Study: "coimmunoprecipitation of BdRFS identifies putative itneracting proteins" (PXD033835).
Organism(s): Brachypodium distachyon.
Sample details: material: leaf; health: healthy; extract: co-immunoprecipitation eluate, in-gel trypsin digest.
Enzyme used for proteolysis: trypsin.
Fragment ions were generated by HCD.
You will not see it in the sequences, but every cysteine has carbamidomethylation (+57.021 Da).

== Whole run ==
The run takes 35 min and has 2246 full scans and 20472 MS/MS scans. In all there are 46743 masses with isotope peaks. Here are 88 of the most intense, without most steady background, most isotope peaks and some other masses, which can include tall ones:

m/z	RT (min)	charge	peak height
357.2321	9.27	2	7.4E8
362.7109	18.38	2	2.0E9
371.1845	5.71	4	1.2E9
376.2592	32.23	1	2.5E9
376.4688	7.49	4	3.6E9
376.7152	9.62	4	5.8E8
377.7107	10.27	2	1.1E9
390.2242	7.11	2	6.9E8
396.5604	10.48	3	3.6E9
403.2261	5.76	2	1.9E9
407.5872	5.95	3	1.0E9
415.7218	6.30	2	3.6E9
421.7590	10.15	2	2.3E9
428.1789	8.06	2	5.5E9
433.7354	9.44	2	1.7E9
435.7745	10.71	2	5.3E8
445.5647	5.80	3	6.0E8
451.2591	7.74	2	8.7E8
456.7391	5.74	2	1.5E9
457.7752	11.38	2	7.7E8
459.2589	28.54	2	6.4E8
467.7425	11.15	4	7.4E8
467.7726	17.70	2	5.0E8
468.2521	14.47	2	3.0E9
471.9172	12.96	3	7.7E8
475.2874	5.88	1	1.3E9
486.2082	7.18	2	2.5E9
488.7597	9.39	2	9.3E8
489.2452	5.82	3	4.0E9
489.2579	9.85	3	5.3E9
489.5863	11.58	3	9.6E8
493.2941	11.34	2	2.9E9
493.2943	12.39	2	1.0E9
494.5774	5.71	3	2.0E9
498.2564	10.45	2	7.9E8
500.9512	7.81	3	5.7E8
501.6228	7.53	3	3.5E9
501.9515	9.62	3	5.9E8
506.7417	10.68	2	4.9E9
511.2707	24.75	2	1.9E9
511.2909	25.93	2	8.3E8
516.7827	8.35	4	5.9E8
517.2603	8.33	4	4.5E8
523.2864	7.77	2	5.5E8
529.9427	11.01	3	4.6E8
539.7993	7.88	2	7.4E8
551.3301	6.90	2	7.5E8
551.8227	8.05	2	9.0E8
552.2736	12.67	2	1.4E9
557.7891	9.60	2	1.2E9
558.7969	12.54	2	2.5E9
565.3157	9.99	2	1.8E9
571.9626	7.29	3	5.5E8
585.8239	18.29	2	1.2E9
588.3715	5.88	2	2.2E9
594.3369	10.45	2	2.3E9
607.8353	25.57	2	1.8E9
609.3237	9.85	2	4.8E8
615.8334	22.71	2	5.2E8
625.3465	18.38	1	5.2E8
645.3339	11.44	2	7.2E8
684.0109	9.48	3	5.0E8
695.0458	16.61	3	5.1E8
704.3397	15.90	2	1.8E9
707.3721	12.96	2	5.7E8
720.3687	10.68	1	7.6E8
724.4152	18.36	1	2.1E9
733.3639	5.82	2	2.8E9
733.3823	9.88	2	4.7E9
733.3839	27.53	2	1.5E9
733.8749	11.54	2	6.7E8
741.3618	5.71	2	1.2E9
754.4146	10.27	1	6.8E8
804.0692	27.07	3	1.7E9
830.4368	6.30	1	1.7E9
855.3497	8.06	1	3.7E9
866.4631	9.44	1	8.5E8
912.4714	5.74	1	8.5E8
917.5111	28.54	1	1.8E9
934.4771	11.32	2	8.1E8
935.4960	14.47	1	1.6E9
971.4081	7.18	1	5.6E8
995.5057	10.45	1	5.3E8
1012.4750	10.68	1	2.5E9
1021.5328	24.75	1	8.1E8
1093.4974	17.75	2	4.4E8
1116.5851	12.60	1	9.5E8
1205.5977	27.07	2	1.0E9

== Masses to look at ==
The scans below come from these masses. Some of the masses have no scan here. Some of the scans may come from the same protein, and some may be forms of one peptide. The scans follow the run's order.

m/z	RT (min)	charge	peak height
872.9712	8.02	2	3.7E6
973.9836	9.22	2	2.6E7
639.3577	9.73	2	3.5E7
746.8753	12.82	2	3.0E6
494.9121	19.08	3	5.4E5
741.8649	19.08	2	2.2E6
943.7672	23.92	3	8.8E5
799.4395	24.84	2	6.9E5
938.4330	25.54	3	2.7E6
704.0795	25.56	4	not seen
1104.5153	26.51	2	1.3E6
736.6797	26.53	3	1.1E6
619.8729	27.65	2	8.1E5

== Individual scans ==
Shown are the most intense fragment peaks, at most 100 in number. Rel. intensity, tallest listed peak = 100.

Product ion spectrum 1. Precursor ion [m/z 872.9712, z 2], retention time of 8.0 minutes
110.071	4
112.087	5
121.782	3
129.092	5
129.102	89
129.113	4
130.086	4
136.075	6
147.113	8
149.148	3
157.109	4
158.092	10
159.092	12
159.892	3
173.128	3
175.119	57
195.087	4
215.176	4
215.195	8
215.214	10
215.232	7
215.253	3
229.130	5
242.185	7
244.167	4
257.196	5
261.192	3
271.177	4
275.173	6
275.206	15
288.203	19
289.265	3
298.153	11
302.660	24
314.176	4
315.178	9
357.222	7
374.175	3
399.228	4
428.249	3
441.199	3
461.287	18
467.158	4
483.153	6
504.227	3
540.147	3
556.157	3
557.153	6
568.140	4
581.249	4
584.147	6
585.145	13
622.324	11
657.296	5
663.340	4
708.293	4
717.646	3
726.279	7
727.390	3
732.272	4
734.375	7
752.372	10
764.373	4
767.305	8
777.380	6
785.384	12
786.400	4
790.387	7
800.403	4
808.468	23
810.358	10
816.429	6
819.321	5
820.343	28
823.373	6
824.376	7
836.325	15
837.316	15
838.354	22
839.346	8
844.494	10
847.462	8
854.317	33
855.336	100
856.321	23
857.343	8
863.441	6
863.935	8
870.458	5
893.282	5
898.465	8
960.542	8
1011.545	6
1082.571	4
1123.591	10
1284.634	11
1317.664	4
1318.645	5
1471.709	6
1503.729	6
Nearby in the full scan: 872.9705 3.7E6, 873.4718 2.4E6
Peptide call: LKGEGHYIIASDWKK - confident
Source protein: NAD-dependent epimerase/dehydratase domain-containing protein (LOC100824332, I1IKR6)
Explained peaks:
y(1)	147.113
y(2)	275.206
y(3)	461.287
y(5)	663.340
y(6)	734.375
y(7)	847.462
y(8)	960.542
y(9)	1123.591
y(11)	1317.664
y(13)	1503.729
y(13)++	752.372
y(14)++	816.429
b(2)	242.185
b(4)	428.249
b(6)	622.324
b(7)	785.384
b(8)	898.465
b(9)	1011.545
b(10)	1082.571
b(12)	1284.634
y(1)-H2O	129.102
y(1)-NH3	130.086
y(2)-H2O	257.196
immonium H	110.071
immonium Y	136.075
immonium W	159.092

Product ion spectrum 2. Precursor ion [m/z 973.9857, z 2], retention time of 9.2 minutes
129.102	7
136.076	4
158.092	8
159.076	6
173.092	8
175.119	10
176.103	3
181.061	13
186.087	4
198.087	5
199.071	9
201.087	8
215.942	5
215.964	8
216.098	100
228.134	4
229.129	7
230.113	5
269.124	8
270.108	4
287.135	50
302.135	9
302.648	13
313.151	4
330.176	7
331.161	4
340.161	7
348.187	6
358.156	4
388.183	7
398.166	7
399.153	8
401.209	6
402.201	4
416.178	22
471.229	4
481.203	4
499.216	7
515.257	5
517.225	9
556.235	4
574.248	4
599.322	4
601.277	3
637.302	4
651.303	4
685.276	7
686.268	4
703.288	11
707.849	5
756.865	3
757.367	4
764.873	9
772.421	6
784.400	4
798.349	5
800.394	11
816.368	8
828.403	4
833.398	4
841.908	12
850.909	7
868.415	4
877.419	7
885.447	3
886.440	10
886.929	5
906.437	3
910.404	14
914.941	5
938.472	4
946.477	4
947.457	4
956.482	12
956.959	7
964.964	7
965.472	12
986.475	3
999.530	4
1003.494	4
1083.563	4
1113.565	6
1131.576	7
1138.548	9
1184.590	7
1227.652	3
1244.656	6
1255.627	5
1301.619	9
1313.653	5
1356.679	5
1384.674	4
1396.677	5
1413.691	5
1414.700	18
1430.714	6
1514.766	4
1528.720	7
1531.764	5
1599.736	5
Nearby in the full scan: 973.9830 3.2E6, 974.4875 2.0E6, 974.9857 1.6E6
Peptide call: unassigned

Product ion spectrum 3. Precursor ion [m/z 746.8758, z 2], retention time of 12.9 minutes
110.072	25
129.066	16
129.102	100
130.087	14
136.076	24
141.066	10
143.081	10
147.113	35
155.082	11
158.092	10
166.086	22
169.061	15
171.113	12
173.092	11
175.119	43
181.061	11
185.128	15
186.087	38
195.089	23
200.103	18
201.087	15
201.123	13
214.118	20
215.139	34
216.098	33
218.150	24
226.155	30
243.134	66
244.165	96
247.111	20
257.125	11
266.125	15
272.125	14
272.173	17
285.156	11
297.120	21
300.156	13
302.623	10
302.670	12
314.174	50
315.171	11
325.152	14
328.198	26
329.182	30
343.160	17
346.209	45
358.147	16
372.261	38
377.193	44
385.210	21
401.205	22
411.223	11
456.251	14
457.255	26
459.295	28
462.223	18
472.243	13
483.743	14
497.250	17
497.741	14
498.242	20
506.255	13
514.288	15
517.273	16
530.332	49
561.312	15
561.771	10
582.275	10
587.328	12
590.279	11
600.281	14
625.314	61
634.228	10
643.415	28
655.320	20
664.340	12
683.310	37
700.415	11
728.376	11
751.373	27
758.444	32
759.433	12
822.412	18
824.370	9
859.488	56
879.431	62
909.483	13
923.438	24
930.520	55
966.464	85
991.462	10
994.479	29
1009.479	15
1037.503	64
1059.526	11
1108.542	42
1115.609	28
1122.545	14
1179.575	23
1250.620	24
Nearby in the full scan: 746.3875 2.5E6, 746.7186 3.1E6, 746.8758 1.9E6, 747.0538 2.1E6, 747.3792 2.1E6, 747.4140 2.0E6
Peptide call: LEAAAASGASFSSAPR - confident
Source protein: Adenylyl cyclase-associated protein (LOC100833638, I1GNV7)
Explained peaks:
y(1)	175.119
y(2)	272.173
y(5)	517.273
y(6)	664.340
y(7)	751.373
y(8)	822.412
y(9)	879.431
y(10)	966.464
y(10)++	483.743
y(11)	1037.503
y(12)	1108.542
y(13)	1179.575
y(14)	1250.620
b(2)	243.134
b(3)	314.174
b(4)	385.210
b(5)	456.251
y(1)-NH3	158.092
a(2)	215.139
internal AAA	214.118
internal ASG	216.098
internal EAA	272.125
internal AAAA	285.156
internal EAAA	343.160
Likely co-fragmented peptide: VM[Oxidation]IHQPSGGAQGQATDIAIQAK/3 at m/z 746.38, with y(1) 147.113, y(2) 218.150, b(2) 247.111, y(3) 346.209, y(4) 459.295, y(5) 530.332, b(5) 625.314, y(6) 643.415, y(7) 758.444, y(8) 859.488, b(9) 923.438, b(10) 994.479, y(11) 1115.609, b(11) 1122.545

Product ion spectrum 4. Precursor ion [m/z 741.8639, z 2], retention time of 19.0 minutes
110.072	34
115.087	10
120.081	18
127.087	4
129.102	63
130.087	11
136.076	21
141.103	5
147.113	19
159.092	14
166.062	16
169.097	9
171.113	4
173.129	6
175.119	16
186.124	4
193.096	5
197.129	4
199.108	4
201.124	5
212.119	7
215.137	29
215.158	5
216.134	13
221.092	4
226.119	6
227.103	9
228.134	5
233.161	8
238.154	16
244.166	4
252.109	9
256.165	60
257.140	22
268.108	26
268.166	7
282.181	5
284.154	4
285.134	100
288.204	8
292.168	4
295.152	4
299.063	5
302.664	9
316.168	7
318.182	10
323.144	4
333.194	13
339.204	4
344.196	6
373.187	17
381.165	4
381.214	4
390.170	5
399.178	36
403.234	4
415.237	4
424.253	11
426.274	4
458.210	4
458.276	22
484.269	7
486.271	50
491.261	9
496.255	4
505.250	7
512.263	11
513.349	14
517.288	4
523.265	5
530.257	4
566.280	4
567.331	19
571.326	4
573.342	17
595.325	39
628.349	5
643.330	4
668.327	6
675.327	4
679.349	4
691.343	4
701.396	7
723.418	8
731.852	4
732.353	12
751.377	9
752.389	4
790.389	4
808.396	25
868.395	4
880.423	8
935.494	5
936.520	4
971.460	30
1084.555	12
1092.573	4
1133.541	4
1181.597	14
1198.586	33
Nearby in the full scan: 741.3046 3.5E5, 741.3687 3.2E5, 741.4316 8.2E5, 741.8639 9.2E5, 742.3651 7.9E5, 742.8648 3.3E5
Peptide call: FHNIYGPYGTWK - confident
Source protein: NAD-dependent epimerase/dehydratase domain-containing protein (LOC100824332, I1IKR6)
Explained peaks:
y(1)	147.113
y(2)	333.194
y(4)	491.261
y(6)	751.377
y(7)	808.396
y(8)	971.460
y(9)	1084.555
y(10)	1198.586
y(11)++	668.327
b(2)	285.134
b(3)	399.178
b(4)	512.263
b(5)	675.327
b(6)	732.353
y(1)-H2O	129.102
y(1)-NH3	130.087
y(2)-NH3	316.168
y(7)-H2O	790.389
b(3)-H2O	381.165
a(2)	257.140
a(4)	484.269
immonium H	110.072
immonium F	120.081
immonium Y	136.076
immonium W	159.092

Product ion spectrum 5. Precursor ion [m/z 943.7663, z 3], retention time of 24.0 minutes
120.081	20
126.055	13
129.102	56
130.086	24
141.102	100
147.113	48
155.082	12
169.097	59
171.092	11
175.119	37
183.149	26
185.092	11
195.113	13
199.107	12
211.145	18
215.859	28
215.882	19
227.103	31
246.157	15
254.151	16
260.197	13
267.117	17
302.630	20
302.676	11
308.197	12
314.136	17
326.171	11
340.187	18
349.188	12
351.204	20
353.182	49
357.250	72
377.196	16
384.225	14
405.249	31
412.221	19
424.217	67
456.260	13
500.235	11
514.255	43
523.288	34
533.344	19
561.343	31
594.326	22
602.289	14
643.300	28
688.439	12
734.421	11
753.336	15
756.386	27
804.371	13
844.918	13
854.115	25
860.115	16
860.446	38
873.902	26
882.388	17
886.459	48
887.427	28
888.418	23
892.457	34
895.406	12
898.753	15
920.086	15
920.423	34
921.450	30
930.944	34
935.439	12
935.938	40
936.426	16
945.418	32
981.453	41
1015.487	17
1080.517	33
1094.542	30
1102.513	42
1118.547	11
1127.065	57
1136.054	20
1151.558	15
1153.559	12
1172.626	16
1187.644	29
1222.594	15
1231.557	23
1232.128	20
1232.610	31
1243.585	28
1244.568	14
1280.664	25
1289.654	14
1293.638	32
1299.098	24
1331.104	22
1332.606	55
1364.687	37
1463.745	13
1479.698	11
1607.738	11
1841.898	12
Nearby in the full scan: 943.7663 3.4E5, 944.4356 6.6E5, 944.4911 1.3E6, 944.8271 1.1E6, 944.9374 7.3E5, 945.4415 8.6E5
Peptide call: APPM[Oxidation]QFSGKFDAGFTESQMLEHMAR - confident
Source protein: Glycine cleavage system P protein (LOC100845191, I1HQW3)
Explained peaks:
y(1)	175.119
y(2)	246.157
y(3)	377.196
y(4)	514.255
y(5)	643.300
y(6)	756.386
y(7)	887.427
y(8)	1015.487
y(9)	1102.513
y(10)	1231.557
y(11)	1332.606
y(14)	1607.738
y(14)++	804.371
y(23)++	1331.104
y(24)+++	920.086
b(2)	169.097
y(23)-CH4SO++	1299.098
b(4)-CH4SO	349.188
a(2)	141.102
immonium F	120.081
y(24)+++ isotope	920.423
Likely co-fragmented peptide: VGPPPLPSGGLPGTENSDEARDFALPLK/3 at m/z 944.49, with y(1) 147.113, b(3) 254.151, y(2) 260.197, b(4) 351.204, y(3) 357.250, b(6) 561.343, y(6) 688.439

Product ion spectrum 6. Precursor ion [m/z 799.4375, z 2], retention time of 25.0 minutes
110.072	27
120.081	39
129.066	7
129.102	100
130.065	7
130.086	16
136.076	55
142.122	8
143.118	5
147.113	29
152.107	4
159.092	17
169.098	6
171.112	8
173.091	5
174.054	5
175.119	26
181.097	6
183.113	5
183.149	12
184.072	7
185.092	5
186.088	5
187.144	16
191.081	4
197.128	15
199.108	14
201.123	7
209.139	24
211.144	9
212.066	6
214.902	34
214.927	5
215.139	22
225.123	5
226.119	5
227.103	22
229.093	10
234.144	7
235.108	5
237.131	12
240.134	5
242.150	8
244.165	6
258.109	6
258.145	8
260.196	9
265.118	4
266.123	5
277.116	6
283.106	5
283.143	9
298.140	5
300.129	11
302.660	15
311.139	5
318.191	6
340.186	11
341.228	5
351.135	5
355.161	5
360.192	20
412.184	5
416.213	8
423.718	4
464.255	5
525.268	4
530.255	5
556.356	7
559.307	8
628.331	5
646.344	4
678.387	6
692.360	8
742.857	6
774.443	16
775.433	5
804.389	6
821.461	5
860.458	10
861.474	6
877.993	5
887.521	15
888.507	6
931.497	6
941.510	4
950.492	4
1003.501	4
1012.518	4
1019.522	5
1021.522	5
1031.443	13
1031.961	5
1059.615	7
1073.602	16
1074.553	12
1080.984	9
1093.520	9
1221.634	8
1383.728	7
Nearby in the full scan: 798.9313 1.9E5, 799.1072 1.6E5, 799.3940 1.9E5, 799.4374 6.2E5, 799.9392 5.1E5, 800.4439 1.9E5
Peptide call: ITYFWIKEQLEK - confident
Source protein: NAD-dependent epimerase/dehydratase domain-containing protein (LOC100824332, I1IKR6)
Explained peaks:
y(1)	147.113
y(5)	646.344
y(6)	774.443
y(7)	887.521
y(8)	1073.602
y(10)	1383.728
y(10)++	692.360
b(2)	215.139
b(4)	525.268
y(1)-H2O	129.102
y(1)-NH3	130.086
y(2)-H2O	258.145
y(5)-H2O	628.331
b(2)-H2O	197.128
b(3)-H2O	360.192
a(2)	187.144
internal TYF	412.184
immonium F	120.081
immonium Y	136.076
immonium W	159.092

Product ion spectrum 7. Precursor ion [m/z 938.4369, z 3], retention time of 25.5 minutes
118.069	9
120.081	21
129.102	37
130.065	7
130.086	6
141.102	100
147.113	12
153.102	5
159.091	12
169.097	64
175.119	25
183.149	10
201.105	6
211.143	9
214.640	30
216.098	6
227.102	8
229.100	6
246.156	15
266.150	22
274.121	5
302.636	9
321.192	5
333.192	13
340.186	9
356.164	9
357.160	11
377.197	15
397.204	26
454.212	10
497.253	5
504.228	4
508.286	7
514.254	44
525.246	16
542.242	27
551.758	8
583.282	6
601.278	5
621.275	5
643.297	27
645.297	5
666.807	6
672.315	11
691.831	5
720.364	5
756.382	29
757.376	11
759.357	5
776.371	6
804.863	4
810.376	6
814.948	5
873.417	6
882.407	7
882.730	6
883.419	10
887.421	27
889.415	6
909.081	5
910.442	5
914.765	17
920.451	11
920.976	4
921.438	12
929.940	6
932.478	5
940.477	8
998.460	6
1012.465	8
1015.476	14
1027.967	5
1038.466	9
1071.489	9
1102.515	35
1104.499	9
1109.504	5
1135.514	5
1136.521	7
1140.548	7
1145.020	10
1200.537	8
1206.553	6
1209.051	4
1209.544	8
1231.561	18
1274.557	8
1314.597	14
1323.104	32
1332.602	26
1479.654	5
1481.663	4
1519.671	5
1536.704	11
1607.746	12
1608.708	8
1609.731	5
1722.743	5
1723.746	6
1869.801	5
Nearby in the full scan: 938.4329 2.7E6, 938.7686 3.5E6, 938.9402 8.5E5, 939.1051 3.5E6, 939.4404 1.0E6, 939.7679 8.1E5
Compared with scan 5, the neutral mass is about 15.99 Da lighter. The peaks in common include scan 5's y(5), y(6), y(7), y(8), y(9), y(10), y(11) and y(14). Moved by the same mass, divided by the ion's charge: that scan's y(23)++ to 1323.104.
Peptide call: APPMQFSGKFDAGFTESQMLEHMAR - confident
Source protein: Glycine cleavage system P protein (LOC100845191, I1HQW3)
Explained peaks:
y(1)	175.119
y(2)	246.156
y(3)	377.197
y(4)	514.254
y(5)	643.297
y(6)	756.382
y(7)	887.421
y(8)	1015.476
y(9)	1102.515
y(9)++	551.758
y(10)	1231.561
y(11)	1332.602
y(11)++	666.807
y(12)	1479.654
y(13)	1536.704
y(14)	1607.746
y(15)	1722.743
y(16)	1869.801
y(18)++	1027.967
y(19)++	1071.489
y(20)++	1145.020
y(21)++	1209.051
y(22)++	1274.557
y(23)++	1323.104
y(23)+++	882.407
b(2)	169.097
b(3)	266.150
b(5)	525.246
b(6)	672.315
b(7)	759.357
b(11)	1206.553
b(14)	1481.663
y(8)-NH3	998.460
y(11)-H2O	1314.597
y(13)-NH3	1519.671
y(20)-NH3++	1136.521
y(21)-NH3++	1200.537
a(2)	141.102
a(5)	497.253
internal PM-CO	201.105
internal SQ	216.098
internal PM	229.100
internal GKF	333.192
internal PMQ	357.160
internal PPMQ	454.212
internal PMQF	504.228
internal PPMQF	601.278
immonium F	120.081
y(21)++ isotope	1209.544
y(15) isotope	1723.746

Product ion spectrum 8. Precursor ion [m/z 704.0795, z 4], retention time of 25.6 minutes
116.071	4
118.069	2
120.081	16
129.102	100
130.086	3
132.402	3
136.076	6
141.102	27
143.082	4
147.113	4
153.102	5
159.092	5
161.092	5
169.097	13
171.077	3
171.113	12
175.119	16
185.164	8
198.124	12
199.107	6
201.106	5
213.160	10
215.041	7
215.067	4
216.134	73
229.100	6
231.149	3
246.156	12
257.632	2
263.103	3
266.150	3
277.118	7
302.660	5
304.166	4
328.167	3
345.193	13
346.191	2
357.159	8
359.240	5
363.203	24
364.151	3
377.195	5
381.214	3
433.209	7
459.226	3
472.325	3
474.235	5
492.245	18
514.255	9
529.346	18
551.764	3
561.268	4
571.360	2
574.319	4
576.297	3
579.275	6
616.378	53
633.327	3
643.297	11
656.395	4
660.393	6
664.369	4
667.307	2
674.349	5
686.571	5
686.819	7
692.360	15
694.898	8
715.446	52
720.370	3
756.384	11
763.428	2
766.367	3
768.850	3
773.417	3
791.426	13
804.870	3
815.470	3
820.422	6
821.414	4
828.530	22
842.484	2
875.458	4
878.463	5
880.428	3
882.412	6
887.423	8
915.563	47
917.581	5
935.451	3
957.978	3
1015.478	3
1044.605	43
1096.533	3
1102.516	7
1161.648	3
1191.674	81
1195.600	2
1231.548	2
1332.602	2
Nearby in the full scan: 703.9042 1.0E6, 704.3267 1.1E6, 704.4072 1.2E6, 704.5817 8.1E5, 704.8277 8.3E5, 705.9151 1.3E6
Same neutral mass as scan 7, at another charge and at about the same time. Recurring here: scan 7's y(6), y(7), y(8), y(9), y(9)++, y(10), y(11) and y(23)+++.
Peptide call: APPMQFSGKFDAGFTESQMLEHMAR - confident
Source protein: Glycine cleavage system P protein (LOC100845191, I1HQW3)
Explained peaks:
y(1)	175.119
y(2)	246.156
y(3)	377.195
y(4)	514.255
y(4)++	257.632
y(5)	643.297
y(6)	756.384
y(7)	887.423
y(8)	1015.478
y(9)	1102.516
y(9)++	551.764
y(10)	1231.548
y(11)	1332.602
y(13)++	768.850
y(23)+++	882.412
b(2)	169.097
b(3)	266.150
a(2)	141.102
immonium F	120.081
Likely co-fragmented peptide: SKFESLVSGLIAR/2 at m/z 703.90, with b(2) 216.134, y(3) 359.240, b(3) 363.203, y(4) 472.325, b(4) 492.245, y(5) 529.346, b(5) 579.275, y(6) 616.378, b(6) 692.360, y(7) 715.446, b(7) 791.426, y(8) 828.530, b(8) 878.463, y(9) 915.563, y(10) 1044.605, b(11) 1161.648, y(11) 1191.674

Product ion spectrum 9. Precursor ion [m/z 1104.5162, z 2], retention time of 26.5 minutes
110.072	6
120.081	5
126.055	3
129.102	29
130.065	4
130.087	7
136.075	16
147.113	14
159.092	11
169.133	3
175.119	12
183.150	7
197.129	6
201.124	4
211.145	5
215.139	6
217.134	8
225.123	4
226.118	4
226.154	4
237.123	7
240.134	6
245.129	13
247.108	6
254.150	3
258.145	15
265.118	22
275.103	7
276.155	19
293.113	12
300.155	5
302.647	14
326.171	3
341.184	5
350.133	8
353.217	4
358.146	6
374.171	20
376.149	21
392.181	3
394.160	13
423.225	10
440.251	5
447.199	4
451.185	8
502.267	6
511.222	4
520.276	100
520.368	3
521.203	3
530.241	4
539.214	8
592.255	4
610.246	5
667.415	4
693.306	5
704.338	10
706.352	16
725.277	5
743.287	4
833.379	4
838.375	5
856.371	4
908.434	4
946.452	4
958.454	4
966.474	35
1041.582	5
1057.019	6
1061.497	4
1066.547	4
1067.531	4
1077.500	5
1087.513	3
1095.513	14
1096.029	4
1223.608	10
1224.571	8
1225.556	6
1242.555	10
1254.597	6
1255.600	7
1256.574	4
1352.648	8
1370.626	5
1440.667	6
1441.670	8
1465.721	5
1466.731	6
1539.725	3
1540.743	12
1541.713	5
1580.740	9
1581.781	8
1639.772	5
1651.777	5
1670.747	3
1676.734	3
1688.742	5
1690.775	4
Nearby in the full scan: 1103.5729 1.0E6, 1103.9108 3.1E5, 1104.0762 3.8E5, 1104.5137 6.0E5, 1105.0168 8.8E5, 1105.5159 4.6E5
Peptide call: EYTYADLEKEPYWPFEK - confident
Source protein: NAD-dependent epimerase/dehydratase domain-containing protein (LOC100824332, I1IKR6)
Explained peaks:
y(1)	147.113
y(2)	276.155
y(3)	423.225
y(4)	520.276
y(5)	706.352
y(7)	966.474
y(8)	1095.513
y(9)	1223.608
y(10)	1352.648
y(11)	1465.721
y(13)	1651.777
y(15)++	958.454
b(2)	293.113
b(3)	394.160
b(6)	743.287
b(7)	856.371
b(10)	1242.555
b(13)	1688.742
y(1)-H2O	129.102
y(1)-NH3	130.087
y(2)-H2O	258.145
y(4)-H2O	502.267
y(8)-H2O	1077.500
b(2)-H2O	275.103
b(3)-H2O	376.149
b(4)-H2O	539.214
b(5)-H2O	610.246
b(6)-H2O	725.277
b(13)-H2O	1670.747
a(2)	265.118
internal PF-CO	217.134
internal PF	245.129
internal ADL	300.155
internal YAD	350.133
internal PFE	374.171
internal PYW	447.199
internal TYAD	451.185
immonium F	120.081
immonium Y	136.075
immonium W	159.092
y(11) isotope	1466.731

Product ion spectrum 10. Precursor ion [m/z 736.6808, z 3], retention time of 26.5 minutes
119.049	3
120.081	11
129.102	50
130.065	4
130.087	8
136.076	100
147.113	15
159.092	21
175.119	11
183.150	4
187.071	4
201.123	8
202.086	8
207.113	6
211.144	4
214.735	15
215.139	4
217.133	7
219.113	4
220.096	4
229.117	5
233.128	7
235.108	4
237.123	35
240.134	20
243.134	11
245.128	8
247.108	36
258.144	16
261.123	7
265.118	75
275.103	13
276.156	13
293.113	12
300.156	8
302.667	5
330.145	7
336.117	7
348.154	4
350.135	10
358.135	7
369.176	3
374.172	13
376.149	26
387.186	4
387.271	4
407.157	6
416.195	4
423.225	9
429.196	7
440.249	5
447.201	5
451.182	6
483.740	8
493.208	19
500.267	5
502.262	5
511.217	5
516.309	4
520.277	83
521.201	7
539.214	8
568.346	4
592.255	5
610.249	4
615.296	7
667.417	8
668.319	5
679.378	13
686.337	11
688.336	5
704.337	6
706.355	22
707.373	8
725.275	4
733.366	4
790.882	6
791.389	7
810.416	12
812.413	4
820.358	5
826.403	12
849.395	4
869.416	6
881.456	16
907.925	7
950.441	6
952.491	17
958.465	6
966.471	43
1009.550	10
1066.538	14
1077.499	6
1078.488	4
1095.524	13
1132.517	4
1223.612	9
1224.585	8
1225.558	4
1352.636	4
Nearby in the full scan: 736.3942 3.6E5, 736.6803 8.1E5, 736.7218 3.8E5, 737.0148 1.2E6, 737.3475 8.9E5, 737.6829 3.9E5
Same neutral mass as scan 9, at another charge and at about the same time. Recurring here: scan 9's y(3), y(4), y(5), y(7), y(8), y(9), y(10) and y(15)++.
Peptide call: EYTYADLEKEPYWPFEK - confident
Source protein: NAD-dependent epimerase/dehydratase domain-containing protein (LOC100824332, I1IKR6)
Explained peaks:
y(1)	147.113
y(2)	276.156
y(3)	423.225
y(4)	520.277
y(5)	706.355
y(6)	869.416
y(7)	966.471
y(7)++	483.740
y(8)	1095.524
y(9)	1223.612
y(10)	1352.636
y(11)++	733.366
y(12)++	790.882
y(13)++	826.403
y(14)++	907.925
y(15)++	958.465
b(2)	293.113
y(1)-H2O	129.102
y(1)-NH3	130.087
y(2)-H2O	258.144
y(4)-H2O	502.262
y(5)-H2O	688.336
y(8)-H2O	1077.499
y(8)-NH3	1078.488
y(10)-NH3++	668.319
b(2)-H2O	275.103
b(3)-H2O	376.149
b(4)-H2O	539.214
b(5)-H2O	610.249
b(6)-H2O	725.275
a(2)	265.118
internal AD	187.071
internal DL-CO	201.123
internal YA-CO	207.113
internal LE-CO	215.139
internal PF-CO	217.133
internal DL	229.117
internal PY-CO	233.128
internal YA	235.108
internal LE	243.134
internal PF	245.128
internal PY	261.123
internal ADL	300.156
internal YAD	350.135
internal EKE-H2O	369.176
internal PFE	374.172
internal EKE	387.186
internal ADLE	429.196
internal PYW	447.201
internal TYAD	451.182
immonium F	120.081
immonium Y	136.076
immonium W	159.092
y(12)++ isotope	791.389

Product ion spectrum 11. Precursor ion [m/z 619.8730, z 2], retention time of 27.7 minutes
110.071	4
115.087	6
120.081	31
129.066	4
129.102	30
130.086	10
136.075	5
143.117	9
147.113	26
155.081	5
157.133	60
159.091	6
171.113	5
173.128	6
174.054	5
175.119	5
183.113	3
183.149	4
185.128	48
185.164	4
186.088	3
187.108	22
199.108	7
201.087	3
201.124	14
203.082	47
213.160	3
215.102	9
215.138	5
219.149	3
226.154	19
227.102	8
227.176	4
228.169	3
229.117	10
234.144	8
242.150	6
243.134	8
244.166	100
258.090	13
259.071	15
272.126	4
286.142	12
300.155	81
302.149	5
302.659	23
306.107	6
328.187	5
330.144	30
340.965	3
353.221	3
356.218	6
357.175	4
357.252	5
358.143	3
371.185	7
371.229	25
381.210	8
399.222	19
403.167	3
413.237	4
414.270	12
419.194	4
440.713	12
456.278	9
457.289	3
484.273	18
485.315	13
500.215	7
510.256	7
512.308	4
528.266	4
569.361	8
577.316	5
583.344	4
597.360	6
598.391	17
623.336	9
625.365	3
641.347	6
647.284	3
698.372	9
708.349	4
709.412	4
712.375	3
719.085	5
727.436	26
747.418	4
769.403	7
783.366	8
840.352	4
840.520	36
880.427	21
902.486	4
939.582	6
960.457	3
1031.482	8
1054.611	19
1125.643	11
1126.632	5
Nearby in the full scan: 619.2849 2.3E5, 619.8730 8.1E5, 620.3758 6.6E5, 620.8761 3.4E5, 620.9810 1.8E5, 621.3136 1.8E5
Peptide call: LADVLELAGIPK - confident
Source protein: Sulfite oxidase (LOC100842572, I1I8W3)
Explained peaks:
y(1)	147.113
y(2)	244.166
y(3)	357.252
y(4)	414.270
y(5)	485.315
y(6)	598.391
y(7)	727.436
y(8)	840.520
y(9)	939.582
y(10)	1054.611
y(11)	1125.643
b(2)	185.128
b(3)	300.155
b(4)	399.222
b(5)	512.308
b(6)	641.347
y(1)-H2O	129.102
y(1)-NH3	130.086
y(2)-H2O	226.154
b(4)-H2O	381.210
b(6)-H2O	623.336
a(2)	157.133
a(4)	371.229
internal AG	129.066
internal GI-CO	143.117
internal GI	171.113
internal VL-CO	185.164
internal DV-CO	187.108
internal VL	213.160
internal DV	215.102
internal LE-CO	215.138
internal LAG	242.150
internal LE	243.134
internal ADV	286.142
internal DVL	328.187
internal LEL	356.218

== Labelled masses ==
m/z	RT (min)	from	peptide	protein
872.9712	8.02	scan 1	LKGEGHYIIASDWKK	NAD-dependent epimerase/dehydratase domain-containing protein (I1IKR6)
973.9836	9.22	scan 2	unassigned	-
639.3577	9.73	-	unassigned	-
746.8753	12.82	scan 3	LEAAAASGASFSSAPR	Adenylyl cyclase-associated protein (I1GNV7)
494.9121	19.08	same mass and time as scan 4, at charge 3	FHNIYGPYGTWK	NAD-dependent epimerase/dehydratase domain-containing protein (I1IKR6)
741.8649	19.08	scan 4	FHNIYGPYGTWK	NAD-dependent epimerase/dehydratase domain-containing protein (I1IKR6)
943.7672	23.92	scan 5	APPM[Oxidation]QFSGKFDAGFTESQMLEHMAR	Glycine cleavage system P protein (I1HQW3)
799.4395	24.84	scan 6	ITYFWIKEQLEK	NAD-dependent epimerase/dehydratase domain-containing protein (I1IKR6)
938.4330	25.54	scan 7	APPMQFSGKFDAGFTESQMLEHMAR	Glycine cleavage system P protein (I1HQW3)
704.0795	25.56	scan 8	APPMQFSGKFDAGFTESQMLEHMAR	Glycine cleavage system P protein (I1HQW3)
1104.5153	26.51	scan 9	EYTYADLEKEPYWPFEK	NAD-dependent epimerase/dehydratase domain-containing protein (I1IKR6)
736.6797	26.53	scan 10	EYTYADLEKEPYWPFEK	NAD-dependent epimerase/dehydratase domain-containing protein (I1IKR6)
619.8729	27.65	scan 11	LADVLELAGIPK	Sulfite oxidase (I1I8W3)

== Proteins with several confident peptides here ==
- Scans 1, 4, 6, 9 and 10: 4 peptides of NAD-dependent epimerase/dehydratase domain-containing protein (LOC100824332, I1IKR6). These scans cover residues 6-22, 42-56, 195-206 and 325-336 of its 371 residues.